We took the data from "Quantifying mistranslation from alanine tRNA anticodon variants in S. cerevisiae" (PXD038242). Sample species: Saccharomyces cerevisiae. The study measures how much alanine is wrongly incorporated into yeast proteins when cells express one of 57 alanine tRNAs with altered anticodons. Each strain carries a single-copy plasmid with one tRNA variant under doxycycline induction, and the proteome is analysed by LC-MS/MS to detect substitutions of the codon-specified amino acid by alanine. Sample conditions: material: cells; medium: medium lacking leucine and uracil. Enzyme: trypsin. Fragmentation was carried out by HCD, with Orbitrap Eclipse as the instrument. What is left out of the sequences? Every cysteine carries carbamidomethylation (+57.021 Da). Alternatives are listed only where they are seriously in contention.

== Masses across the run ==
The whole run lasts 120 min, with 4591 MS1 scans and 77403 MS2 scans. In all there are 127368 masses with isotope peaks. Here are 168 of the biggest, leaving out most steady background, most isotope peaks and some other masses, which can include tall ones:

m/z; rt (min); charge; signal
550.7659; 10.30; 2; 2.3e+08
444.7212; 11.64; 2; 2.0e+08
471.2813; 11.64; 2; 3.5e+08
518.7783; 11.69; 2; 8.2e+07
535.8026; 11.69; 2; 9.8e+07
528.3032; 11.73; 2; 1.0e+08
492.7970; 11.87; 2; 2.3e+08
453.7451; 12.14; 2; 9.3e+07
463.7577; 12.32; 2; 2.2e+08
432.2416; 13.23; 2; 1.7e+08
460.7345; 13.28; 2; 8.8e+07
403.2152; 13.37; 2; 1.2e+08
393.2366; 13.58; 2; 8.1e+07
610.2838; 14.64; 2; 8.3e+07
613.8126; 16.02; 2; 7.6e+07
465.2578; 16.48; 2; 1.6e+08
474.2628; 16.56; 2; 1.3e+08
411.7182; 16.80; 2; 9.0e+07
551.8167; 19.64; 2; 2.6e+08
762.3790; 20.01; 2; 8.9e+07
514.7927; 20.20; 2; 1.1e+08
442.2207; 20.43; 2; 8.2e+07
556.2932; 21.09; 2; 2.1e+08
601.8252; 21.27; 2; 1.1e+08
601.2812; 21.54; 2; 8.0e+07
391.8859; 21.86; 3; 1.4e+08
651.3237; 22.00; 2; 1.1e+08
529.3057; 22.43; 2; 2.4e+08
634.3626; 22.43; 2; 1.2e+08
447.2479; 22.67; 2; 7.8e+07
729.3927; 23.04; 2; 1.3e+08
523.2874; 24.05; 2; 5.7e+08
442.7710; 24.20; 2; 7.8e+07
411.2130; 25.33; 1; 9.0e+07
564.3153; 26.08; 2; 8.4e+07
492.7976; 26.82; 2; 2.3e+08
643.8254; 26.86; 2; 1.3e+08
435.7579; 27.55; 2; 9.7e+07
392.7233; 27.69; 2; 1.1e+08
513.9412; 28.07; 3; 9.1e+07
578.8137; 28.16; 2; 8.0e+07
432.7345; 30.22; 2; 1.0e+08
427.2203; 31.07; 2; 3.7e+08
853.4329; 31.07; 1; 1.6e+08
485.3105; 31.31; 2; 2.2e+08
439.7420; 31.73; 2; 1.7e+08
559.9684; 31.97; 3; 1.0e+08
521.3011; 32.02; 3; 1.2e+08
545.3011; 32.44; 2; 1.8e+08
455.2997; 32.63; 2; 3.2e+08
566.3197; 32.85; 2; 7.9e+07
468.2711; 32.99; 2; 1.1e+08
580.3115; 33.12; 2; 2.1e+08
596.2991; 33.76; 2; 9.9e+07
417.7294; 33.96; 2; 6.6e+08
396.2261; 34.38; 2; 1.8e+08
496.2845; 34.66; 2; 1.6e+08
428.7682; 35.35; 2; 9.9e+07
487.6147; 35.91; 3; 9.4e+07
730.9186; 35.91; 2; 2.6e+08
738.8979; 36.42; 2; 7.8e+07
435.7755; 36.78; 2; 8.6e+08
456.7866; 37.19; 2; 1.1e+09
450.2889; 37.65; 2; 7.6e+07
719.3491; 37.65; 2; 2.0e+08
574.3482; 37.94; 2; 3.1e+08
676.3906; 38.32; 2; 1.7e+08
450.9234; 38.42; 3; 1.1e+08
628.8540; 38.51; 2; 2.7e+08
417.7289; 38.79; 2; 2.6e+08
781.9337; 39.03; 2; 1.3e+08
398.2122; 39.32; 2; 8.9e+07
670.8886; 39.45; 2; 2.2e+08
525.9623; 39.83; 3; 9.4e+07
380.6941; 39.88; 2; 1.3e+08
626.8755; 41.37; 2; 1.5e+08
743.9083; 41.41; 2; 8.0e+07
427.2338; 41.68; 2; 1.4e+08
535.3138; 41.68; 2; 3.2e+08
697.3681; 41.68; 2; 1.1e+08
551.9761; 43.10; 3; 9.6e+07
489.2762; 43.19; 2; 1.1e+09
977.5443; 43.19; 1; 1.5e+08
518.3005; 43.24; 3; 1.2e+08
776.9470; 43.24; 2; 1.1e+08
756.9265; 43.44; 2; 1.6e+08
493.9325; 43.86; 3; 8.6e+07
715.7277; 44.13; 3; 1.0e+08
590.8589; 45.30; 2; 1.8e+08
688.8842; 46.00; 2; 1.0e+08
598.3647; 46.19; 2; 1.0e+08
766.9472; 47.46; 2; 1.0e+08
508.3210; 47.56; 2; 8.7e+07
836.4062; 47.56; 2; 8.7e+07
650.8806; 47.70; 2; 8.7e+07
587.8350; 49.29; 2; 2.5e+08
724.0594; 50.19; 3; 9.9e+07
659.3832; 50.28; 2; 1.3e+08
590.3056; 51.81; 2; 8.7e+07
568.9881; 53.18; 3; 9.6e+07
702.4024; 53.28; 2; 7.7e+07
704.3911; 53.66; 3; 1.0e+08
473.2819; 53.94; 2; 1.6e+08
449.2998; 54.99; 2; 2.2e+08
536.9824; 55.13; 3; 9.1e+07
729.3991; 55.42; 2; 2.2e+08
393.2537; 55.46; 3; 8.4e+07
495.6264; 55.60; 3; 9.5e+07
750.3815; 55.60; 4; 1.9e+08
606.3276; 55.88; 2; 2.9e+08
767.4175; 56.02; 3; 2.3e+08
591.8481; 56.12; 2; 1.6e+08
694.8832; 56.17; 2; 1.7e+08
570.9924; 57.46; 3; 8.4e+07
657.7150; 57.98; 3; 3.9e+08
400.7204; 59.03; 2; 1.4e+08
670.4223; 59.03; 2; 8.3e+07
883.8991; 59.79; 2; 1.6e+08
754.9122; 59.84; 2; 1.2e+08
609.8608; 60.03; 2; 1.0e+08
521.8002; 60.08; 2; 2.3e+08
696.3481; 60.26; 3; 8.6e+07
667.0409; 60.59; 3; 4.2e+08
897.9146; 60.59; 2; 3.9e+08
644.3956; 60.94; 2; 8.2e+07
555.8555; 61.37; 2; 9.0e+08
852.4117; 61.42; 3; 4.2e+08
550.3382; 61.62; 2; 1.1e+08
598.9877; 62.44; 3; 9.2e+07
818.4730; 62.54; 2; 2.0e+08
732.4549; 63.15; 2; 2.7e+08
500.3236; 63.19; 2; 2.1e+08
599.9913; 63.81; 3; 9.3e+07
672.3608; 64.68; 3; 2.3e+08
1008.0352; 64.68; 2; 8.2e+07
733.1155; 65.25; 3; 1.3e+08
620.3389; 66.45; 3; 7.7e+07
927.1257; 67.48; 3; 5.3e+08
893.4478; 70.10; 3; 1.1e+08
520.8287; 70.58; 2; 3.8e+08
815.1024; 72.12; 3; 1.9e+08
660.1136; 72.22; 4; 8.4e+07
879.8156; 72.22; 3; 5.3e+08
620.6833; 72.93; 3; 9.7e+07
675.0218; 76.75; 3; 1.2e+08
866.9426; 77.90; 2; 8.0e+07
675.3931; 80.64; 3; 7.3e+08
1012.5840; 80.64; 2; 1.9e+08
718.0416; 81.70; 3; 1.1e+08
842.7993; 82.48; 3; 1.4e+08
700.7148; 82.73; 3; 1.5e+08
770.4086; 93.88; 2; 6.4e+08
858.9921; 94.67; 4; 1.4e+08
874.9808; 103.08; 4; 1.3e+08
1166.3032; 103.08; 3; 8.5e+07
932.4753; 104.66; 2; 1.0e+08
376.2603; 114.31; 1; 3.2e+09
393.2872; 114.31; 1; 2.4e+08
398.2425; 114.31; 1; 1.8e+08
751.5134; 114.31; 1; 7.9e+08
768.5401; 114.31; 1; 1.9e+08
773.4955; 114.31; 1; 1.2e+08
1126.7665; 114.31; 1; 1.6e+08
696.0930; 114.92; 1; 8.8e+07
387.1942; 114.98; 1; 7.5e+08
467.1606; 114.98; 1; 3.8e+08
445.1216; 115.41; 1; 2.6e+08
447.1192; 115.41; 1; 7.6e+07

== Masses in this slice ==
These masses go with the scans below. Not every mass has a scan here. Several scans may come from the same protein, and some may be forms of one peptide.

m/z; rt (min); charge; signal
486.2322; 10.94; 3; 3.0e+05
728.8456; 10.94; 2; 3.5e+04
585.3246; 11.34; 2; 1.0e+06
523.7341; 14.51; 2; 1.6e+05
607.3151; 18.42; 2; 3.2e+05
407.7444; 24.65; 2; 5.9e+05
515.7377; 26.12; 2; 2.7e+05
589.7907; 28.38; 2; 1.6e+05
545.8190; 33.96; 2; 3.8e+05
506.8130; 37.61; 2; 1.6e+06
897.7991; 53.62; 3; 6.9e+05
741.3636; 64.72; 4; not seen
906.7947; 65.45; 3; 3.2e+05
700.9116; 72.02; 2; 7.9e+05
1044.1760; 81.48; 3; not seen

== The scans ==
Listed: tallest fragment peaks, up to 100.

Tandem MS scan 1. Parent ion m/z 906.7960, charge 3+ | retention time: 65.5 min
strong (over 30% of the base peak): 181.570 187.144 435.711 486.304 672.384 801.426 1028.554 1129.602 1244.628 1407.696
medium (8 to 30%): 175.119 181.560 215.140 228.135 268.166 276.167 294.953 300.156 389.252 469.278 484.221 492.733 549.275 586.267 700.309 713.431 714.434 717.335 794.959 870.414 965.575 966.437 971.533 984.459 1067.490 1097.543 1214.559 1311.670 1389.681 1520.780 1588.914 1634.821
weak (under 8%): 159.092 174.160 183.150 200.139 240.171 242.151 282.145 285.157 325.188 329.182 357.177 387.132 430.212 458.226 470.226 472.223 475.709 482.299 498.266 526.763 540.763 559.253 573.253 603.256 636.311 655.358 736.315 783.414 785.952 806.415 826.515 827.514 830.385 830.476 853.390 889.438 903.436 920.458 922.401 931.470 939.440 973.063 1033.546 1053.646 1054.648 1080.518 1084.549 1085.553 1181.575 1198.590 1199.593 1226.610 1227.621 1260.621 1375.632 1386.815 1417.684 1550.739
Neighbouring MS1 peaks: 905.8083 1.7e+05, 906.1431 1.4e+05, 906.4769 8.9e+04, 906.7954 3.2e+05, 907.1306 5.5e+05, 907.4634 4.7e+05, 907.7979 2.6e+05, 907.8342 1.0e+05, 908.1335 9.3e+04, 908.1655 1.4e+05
Explained peaks: none made
Top candidate: none found

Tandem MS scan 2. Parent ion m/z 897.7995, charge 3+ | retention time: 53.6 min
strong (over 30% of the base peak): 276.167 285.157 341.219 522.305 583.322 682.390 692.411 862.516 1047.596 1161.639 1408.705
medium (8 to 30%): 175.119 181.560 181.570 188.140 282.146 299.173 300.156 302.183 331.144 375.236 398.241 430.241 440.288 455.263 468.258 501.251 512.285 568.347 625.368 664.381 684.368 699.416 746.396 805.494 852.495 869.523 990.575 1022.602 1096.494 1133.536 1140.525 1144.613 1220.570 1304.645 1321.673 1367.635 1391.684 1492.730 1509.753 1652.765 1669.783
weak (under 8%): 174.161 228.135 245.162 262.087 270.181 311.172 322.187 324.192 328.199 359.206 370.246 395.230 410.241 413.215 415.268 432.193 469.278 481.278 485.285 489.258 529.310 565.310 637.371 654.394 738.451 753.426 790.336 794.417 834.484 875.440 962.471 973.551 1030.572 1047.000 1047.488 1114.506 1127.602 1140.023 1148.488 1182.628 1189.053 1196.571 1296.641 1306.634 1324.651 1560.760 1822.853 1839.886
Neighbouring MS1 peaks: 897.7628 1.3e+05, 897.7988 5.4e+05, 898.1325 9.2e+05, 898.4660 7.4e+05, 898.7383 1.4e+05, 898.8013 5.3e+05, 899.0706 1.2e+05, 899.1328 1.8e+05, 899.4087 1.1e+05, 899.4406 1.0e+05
Explained peaks: none made
Top candidate: no peptide assigned

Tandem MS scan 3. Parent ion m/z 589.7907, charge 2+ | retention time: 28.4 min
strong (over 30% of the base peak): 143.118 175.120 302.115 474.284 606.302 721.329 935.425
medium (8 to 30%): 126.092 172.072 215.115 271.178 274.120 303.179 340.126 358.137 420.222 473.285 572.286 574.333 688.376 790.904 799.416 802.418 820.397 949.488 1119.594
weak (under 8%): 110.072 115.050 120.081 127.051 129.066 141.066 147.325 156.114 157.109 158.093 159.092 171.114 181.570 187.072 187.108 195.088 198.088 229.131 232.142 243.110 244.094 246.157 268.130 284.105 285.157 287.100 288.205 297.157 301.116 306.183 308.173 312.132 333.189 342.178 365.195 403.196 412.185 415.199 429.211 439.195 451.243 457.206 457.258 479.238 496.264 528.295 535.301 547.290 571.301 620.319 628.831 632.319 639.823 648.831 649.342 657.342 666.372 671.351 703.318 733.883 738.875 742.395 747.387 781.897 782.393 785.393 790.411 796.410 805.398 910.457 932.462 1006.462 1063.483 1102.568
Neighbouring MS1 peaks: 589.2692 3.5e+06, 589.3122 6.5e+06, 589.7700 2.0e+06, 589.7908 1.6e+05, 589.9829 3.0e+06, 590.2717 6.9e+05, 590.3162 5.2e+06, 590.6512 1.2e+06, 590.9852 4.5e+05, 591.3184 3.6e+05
Explained peaks: none made
Top candidate: not identified

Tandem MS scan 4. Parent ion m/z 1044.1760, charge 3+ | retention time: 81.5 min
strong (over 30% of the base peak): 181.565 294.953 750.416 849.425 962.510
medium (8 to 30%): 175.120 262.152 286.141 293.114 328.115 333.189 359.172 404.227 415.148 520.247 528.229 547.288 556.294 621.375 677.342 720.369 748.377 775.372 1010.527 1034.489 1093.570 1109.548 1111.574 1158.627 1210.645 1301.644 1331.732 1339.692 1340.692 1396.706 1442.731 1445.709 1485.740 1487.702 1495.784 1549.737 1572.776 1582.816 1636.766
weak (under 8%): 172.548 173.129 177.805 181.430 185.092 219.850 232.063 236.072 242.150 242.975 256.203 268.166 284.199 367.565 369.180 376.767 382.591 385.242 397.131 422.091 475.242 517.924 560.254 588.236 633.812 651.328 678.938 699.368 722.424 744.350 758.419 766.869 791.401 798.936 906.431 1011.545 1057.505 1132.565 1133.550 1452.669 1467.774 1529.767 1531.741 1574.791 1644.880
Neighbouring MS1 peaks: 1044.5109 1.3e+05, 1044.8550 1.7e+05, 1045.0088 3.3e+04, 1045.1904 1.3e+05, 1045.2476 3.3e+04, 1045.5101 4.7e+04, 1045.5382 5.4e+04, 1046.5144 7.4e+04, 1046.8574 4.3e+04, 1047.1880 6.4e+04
Explained peaks:
- 175.120: y1
- 520.247: y5
- 720.369: y7
- 791.401: y8
- 906.431: y9
- 1034.489: y10
- 1133.550: y11
- 1301.644: y13
- 651.328: y13^2
- 1445.709: y15
- 293.114: b2
Top candidate: YELPFNFSSTK[+42.0106]ESLGSPAVQDASISSGNR
Estimated probability: 90%
From: Activator of C kinase protein 1 (ACK1, Q07622)

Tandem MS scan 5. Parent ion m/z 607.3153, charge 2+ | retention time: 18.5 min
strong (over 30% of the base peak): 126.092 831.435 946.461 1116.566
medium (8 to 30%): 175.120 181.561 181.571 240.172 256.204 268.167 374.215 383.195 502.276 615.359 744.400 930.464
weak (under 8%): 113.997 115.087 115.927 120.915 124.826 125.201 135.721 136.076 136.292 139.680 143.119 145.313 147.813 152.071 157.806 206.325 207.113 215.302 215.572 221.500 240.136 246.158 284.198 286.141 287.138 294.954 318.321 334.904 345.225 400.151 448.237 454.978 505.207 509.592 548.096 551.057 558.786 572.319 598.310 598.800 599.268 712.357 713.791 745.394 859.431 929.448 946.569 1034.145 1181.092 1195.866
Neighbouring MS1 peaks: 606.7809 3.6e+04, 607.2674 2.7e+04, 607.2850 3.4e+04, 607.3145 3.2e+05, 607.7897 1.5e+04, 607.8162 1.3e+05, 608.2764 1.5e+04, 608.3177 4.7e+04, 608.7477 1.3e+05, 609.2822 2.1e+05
Explained peaks:
- 175.120: y1
- 246.158: y2
- 374.215: y3
- 502.276: y4
- 615.359: y5
- 744.400: y6
- 831.435: y7
- 946.461: y8
- 1116.566: y9
- 558.786: y9^2
- 268.167: b2
- 383.195: b3
- 599.268: b5
- 712.357: b6
- 929.448: y8-17
- 240.172: a2
- 598.310: parent-18^2
- 598.800: parent-17^2
- 286.141: internal K[+42.0106]D
- 126.092: immonium K(ac)-17
- 143.119: immonium K(ac)
Top candidate: PK[+42.0106]DSELQQAR
Estimated probability: 99%
From: HAT1-interacting factor 1 (HIF1, Q12373)

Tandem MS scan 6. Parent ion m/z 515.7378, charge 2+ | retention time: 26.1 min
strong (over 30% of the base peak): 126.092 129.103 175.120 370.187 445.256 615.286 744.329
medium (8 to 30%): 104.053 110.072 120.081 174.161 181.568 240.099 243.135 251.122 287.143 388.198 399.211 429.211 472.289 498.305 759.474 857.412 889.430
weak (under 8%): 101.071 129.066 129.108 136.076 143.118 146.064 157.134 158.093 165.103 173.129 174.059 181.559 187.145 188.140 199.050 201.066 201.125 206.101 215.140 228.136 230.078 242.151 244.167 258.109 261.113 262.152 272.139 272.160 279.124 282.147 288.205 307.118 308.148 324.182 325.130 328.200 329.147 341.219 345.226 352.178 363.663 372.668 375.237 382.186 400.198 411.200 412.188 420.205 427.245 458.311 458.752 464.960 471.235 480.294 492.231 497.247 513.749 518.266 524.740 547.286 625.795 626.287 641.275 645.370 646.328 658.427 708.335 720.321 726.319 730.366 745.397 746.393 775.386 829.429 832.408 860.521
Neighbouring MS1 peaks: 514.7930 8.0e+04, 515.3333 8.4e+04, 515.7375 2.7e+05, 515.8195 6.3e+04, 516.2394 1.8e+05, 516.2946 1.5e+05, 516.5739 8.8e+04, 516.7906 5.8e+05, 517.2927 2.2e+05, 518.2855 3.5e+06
Explained peaks:
- 175.120: y1
- 262.152: y2
- 399.211: y3
- 615.286: y5
- 308.148: y5^2
- 744.329: y6
- 372.668: y6^2
- 857.412: y7
- 429.211: y7^2
- 174.059: b1
- 287.143: b2
- 158.093: y1-17
- 382.186: y3-17
- 726.319: y6-18
- 363.663: y6-18^2
- 420.205: y7-18^2
- 146.064: a1
- 104.053: immonium M
- 110.072: immonium H
Top candidate: [+42.0106]-MLETDHSR
Estimated probability: 99%
From: Siderophore iron transporter ENB1 (ENB1, Q08299)

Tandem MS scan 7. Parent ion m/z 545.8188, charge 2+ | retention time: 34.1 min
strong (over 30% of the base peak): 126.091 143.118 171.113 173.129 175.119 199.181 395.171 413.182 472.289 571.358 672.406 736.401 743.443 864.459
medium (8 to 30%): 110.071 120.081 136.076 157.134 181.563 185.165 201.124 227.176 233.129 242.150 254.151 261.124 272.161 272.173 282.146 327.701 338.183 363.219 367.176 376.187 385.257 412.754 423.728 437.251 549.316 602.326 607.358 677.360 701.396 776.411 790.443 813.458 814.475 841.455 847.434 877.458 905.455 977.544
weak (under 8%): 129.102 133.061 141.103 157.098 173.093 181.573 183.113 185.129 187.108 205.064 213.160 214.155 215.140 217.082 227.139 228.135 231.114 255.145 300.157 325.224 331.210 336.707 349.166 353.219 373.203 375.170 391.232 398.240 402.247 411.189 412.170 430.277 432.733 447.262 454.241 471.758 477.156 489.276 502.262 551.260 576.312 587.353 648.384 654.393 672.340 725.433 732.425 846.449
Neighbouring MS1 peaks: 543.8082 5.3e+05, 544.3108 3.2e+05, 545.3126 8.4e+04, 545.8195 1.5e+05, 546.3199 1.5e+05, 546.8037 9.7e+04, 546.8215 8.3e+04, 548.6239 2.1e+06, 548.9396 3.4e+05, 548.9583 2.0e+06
Explained peaks:
- 175.119: y1
- 338.183: y2
- 437.251: y3
- 607.358: y4
- 736.401: y5
- 864.459: y6
- 432.733: y6^2
- 977.544: y7
- 489.276: y7^2
- 227.176: b2
- 846.449: y6-18
- 847.434: y6-17
- 423.728: y6-18^2
- 199.181: a2
- 126.091: immonium K(ac)-17
- 136.076: immonium Y
- 143.118: immonium K(ac)
Top candidate: ILQEK[+42.0106]VYR
Estimated probability: 99%
From: Activator of C kinase protein 1 (ACK1, Q07622)

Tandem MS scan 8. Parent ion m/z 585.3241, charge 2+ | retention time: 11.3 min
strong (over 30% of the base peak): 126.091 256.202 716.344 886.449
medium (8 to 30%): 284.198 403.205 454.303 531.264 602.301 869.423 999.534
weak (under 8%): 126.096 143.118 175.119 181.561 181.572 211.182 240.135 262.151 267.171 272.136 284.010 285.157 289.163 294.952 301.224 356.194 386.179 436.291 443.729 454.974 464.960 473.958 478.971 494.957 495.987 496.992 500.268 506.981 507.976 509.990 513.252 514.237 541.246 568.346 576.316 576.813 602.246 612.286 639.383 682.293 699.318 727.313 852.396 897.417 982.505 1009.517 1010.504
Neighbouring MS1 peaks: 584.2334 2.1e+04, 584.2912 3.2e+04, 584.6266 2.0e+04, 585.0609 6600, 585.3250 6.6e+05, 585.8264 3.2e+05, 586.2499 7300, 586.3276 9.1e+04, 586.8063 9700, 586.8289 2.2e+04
Explained peaks:
- 175.119: y1
- 289.163: y2
- 403.205: y3
- 531.264: y4
- 602.301: y5
- 716.344: y6
- 886.449: y7
- 443.729: y7^2
- 999.534: y8
- 500.268: y8^2
- 284.198: b2
- 454.303: b3
- 568.346: b4
- 639.383: b5
- 272.136: y2-17
- 386.179: y3-17
- 513.252: y4-18
- 514.237: y4-17
- 699.318: y6-17
- 869.423: y7-17
- 982.505: y8-17
- 267.171: b2-17
- 436.291: b3-18
- 143.118: a1
- 256.202: a2
- 576.316: parent-18^2
- 576.813: parent-17^2
- 285.157: internal K[+42.0106]N
- 356.194: internal K[+42.0106]NA
- 126.091: immonium K(ac)-17
Top candidate: K[+42.0106]IK[+42.0106]NAQNNR
Estimated probability: 90%
From: Pre-rRNA-processing protein ESF1 (ESF1, Q06344)

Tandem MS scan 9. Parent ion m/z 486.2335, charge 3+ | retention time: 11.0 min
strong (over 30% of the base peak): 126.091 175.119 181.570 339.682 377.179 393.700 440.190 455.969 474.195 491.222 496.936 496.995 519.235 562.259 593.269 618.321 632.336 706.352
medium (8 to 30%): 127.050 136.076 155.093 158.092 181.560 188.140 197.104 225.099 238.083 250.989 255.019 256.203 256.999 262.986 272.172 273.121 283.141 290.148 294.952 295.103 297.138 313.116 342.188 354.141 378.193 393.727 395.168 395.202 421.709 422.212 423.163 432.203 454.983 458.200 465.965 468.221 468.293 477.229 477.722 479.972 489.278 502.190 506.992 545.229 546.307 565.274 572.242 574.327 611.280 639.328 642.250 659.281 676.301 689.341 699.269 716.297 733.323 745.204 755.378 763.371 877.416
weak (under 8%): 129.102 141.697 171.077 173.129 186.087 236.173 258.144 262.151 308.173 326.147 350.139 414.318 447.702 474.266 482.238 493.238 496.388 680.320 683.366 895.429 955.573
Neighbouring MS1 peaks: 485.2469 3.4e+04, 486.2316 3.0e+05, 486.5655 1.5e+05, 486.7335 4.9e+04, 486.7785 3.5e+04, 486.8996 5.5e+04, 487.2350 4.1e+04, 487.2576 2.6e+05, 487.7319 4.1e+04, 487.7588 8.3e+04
Explained peaks:
- 175.119: y1
- 290.148: y2
- 377.179: y3
- 491.222: y4
- 562.259: y5
- 676.301: y6
- 733.323: y7
- 611.280: b5
- 895.429: b8
- 158.092: y1-17
- 273.121: y2-17
- 474.195: y4-17
- 545.229: y5-17
- 659.281: y6-17
- 716.297: y7-17
- 423.163: b4-18
- 593.269: b5-18
- 297.138: b5-18^2
- 706.352: b6-18
- 763.371: b7-18
- 877.416: b8-18
- 395.202: internal SHK[+42.0106]
- 482.238: internal SSHK[+42.0106]
- 126.091: immonium K(ac)-17
Top candidate: ESSHK[+42.0106]LGNANSDR
Estimated probability: 98%
From: Activator of C kinase protein 1 (ACK1, Q07622)

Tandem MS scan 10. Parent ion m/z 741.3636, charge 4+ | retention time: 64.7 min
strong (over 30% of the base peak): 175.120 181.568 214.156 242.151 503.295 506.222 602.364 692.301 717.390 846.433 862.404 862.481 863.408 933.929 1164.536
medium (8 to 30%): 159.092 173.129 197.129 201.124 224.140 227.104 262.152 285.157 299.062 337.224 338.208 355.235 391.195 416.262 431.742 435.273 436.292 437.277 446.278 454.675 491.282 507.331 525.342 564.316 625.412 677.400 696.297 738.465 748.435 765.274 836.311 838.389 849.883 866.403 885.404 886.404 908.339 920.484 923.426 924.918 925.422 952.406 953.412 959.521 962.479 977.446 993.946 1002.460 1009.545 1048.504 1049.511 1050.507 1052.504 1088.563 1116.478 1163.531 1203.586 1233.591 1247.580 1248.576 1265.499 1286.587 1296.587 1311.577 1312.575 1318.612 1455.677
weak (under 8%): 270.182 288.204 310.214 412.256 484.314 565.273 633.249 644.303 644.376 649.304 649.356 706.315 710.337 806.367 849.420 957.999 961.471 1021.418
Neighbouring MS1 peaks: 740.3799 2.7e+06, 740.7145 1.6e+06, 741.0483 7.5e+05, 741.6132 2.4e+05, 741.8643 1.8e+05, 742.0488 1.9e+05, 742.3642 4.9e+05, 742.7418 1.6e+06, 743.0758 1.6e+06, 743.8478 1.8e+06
Explained peaks:
- 175.120: y1
- 288.204: y2
- 416.262: y3
- 503.295: y4
- 602.364: y5
- 717.390: y6
- 846.433: y7
- 959.521: y8
- 1088.563: y9
- 1203.586: y10
- 1318.612: y11
- 1455.677: y12
- 849.883: y14^2
- 885.404: y15^2
- 933.929: y16^2
- 977.446: y17^2
- 435.273: b4
- 564.316: b5
- 677.400: b6
- 748.435: b7
- 862.481: b8
- 431.742: b8^2
- 1009.545: b9
- 1002.460: b18^2
- 924.918: y16-18^2
- 925.422: y16-17^2
- 993.946: b18-17^2
Top candidate: LALHELANFSPANEHDDEIEDVSQLR
Estimated probability: 99%
From: HAT1-interacting factor 1 (HIF1, Q12373)

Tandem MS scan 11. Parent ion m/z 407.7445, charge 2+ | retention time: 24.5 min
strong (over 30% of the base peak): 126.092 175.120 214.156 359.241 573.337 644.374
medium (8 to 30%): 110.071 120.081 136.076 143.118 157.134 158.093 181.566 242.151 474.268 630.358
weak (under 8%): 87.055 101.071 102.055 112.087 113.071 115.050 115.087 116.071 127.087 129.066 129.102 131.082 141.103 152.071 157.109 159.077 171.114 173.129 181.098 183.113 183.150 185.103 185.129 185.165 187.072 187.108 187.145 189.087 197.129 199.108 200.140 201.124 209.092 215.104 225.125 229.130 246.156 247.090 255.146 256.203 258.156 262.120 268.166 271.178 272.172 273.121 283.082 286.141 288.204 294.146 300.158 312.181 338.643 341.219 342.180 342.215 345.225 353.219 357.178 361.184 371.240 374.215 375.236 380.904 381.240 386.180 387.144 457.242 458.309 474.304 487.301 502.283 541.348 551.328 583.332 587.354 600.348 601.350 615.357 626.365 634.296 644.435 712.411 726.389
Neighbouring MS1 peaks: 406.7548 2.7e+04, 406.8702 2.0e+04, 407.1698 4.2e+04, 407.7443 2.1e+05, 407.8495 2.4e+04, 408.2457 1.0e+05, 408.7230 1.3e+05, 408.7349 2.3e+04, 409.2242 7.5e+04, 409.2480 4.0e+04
Explained peaks:
- 175.120: y1
- 288.204: y2
- 359.241: y3
- 474.268: y4
- 573.337: y5
- 644.374: y6
- 242.151: b2
- 341.219: b3
- 157.109: y1-18
- 158.093: y1-17
- 271.178: y2-17
- 342.215: y3-17
- 457.242: y4-17
- 626.365: y6-18
- 225.125: b2-17
- 143.118: a1
- 214.156: a2
- 157.134: internal AL-28
- 159.077: internal DA-28
- 171.114: internal AV
- 185.129: internal AL
- 187.072: internal DA
- 187.108: internal VD-28
- 215.104: internal VD
- 286.141: internal AVD
- 300.158: internal DAL
- 357.178: internal AVDA
- 112.087: immonium R-17
- 126.092: immonium K(ac)-17
Top candidate: K[+42.0106]AVDALR
Estimated probability: 98%
From: Activator of C kinase protein 1 (ACK1, Q07622)

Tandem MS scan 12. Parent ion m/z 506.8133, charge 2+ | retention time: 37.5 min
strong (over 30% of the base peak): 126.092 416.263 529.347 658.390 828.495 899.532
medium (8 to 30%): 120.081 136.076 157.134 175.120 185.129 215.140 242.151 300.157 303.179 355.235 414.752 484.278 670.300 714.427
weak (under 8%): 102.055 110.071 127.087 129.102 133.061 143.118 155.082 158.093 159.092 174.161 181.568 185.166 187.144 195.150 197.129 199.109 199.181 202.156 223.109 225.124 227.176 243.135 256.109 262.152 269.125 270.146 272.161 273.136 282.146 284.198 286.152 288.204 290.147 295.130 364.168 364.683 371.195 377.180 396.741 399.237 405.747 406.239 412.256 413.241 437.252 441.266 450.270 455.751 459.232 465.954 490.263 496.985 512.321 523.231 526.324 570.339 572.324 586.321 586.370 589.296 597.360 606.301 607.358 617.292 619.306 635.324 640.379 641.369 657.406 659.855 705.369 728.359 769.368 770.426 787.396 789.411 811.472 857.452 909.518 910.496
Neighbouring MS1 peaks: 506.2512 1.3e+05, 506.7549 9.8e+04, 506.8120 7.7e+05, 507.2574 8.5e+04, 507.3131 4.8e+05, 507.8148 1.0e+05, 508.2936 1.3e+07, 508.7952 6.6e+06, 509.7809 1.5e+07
Explained peaks:
- 175.120: y1
- 303.179: y2
- 416.263: y3
- 529.347: y4
- 658.390: y5
- 828.495: y6
- 414.752: y6^2
- 899.532: y7
- 450.270: y7^2
- 185.129: b2
- 355.235: b3
- 484.278: b4
- 597.360: b5
- 158.093: y1-17
- 286.152: y2-17
- 399.237: y3-17
- 512.321: y4-17
- 640.379: y5-18
- 641.369: y5-17
- 811.472: y6-17
- 405.747: y6-18^2
- 406.239: y6-17^2
- 441.266: y7-18^2
- 157.134: a2
- 199.181: internal LI-28
- 215.140: internal EL-28
- 225.124: internal EL-18
- 227.176: internal LI
- 242.151: internal AK[+42.0106]
- 243.135: internal EL
- 272.161: internal K[+42.0106]E-28
- 282.146: internal K[+42.0106]E-18
- 300.157: internal K[+42.0106]E
- 371.195: internal AK[+42.0106]E
- 413.241: internal K[+42.0106]EL
- 526.324: internal K[+42.0106]ELI
- 102.055: immonium E
- 126.092: immonium K(ac)-17
- 143.118: immonium K(ac)
Top candidate: LAK[+42.0106]ELIQR
Estimated probability: 99%
From: Siderophore iron transporter ENB1 (ENB1, Q08299)

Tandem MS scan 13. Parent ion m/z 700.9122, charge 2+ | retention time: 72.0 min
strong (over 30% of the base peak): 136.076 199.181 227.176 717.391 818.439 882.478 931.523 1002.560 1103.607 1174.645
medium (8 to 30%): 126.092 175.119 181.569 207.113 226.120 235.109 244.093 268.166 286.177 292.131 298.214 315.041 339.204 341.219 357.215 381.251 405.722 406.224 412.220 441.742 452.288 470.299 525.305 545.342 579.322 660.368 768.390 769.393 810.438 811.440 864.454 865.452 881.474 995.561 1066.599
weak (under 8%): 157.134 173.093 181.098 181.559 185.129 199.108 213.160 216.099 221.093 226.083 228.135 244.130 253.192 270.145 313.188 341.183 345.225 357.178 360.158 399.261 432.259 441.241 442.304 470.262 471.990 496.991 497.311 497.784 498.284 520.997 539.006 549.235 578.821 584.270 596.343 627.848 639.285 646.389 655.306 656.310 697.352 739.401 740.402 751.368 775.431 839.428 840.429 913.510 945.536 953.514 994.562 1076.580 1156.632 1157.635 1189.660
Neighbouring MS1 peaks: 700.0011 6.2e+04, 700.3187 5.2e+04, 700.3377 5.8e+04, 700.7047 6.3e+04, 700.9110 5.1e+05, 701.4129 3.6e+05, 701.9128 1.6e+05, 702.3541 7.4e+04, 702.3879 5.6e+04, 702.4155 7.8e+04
Explained peaks:
- 175.119: y1
- 345.225: y3
- 432.259: y4
- 545.342: y5
- 660.368: y6
- 717.391: y7
- 818.439: y8
- 931.523: y9
- 1002.560: y10
- 1103.607: y11
- 1174.645: y12
- 227.176: b2
- 298.214: b3
- 399.261: b4
- 470.299: b5
- 913.510: y9-18
- 1156.632: y12-18
- 578.821: y12-18^2
- 381.251: b4-18
- 452.288: b5-18
- 199.181: a2
- 442.304: a5
- 157.134: internal LA-28
- 173.093: internal AT
- 185.129: internal LA
- 226.120: internal ATA-18
- 244.130: internal ATA
- 268.166: internal LAT-18
- 286.177: internal LAT
- 357.215: internal LATA
- 1157.635: y12-18 13C
Top candidate: LLATALTGDLSGLR
Estimated probability: 99%
From: Siderophore iron transporter ENB1 (ENB1, Q08299)

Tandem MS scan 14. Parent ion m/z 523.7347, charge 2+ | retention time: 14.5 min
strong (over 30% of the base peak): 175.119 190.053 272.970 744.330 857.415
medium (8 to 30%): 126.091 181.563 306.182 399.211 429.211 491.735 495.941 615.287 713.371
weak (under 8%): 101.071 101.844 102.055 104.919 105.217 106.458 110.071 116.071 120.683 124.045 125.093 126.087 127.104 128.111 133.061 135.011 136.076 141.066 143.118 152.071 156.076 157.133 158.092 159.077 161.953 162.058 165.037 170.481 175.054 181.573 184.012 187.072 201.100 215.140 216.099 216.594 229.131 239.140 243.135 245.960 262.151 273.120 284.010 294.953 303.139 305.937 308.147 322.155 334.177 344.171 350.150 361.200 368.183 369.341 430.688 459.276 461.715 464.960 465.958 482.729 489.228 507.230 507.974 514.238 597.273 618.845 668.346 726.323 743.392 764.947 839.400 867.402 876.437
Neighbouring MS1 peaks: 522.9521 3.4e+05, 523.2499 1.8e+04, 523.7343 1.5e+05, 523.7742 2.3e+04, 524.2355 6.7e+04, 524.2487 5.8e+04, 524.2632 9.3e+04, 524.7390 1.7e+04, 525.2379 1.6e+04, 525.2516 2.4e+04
Relative to scan 6, the neutral mass is about 15.99 Da heavier. Shared peaks include that scan's y1, y2, y3, y5, y5^2, y6, y7 and y7^2. Moved by the same mass: that scan's b1 to 190.053, b2 to 303.139.
Explained peaks:
- 175.119: y1
- 262.151: y2
- 399.211: y3
- 514.238: y4
- 615.287: y5
- 308.147: y5^2
- 744.330: y6
- 857.415: y7
- 429.211: y7^2
- 190.053: b1
- 303.139: b2
- 158.092: y1-17
- 597.273: y5-18
- 726.323: y6-18
- 839.400: y7-18
- 239.140: b2-64
- 368.183: b3-64
- 162.058: a1
- 491.735: parent-64^2
- 215.140: internal LE-28
- 243.135: internal LE
- 102.055: immonium E
- 110.071: immonium H
Top candidate: [+42.0106]-M[+15.9949]LETDHSR
Estimated probability: 99%
From: Siderophore iron transporter ENB1 (ENB1, Q08299)

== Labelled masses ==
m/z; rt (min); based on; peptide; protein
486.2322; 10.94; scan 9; ESSHK[+42.0106]LGNANSDR; ACK1
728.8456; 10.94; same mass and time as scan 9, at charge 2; ESSHK[+42.0106]LGNANSDR; ACK1
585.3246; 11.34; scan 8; K[+42.0106]IK[+42.0106]NAQNNR; ESF1
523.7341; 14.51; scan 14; [+42.0106]-M[+15.9949]LETDHSR; ENB1
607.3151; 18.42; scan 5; PK[+42.0106]DSELQQAR; HIF1
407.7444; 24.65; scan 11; K[+42.0106]AVDALR; ACK1
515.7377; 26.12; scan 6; [+42.0106]-MLETDHSR; ENB1
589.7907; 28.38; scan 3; not assigned; -
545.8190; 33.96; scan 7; ILQEK[+42.0106]VYR; ACK1
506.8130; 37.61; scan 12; LAK[+42.0106]ELIQR; ENB1
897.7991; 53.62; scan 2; not assigned; -
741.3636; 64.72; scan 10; LALHELANFSPANEHDDEIEDVSQLR; HIF1
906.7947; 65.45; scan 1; not assigned; -
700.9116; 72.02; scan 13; LLATALTGDLSGLR; ENB1
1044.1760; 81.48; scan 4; YELPFNFSSTK[+42.0106]ESLGSPAVQDASISSGNR; ACK1

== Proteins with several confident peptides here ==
- Scans 4, 7, 9 and 11: 4 peptides of Activator of C kinase protein 1 (ACK1, Q07622). These scans cover residues 26-38, 131-159, 180-187 and 613-619 of its 623 residues.
- Scans 5 and 10: 2 peptides of HAT1-interacting factor 1 (HIF1, Q12373). These scans cover residues 165-190 and 320-329 of its 385 residues.
- Scans 6, 12, 13 and 14: 3 peptides of Siderophore iron transporter ENB1 (ENB1, Q08299). These scans cover residues 1-8, 171-184 and 505-512 of its 606 residues.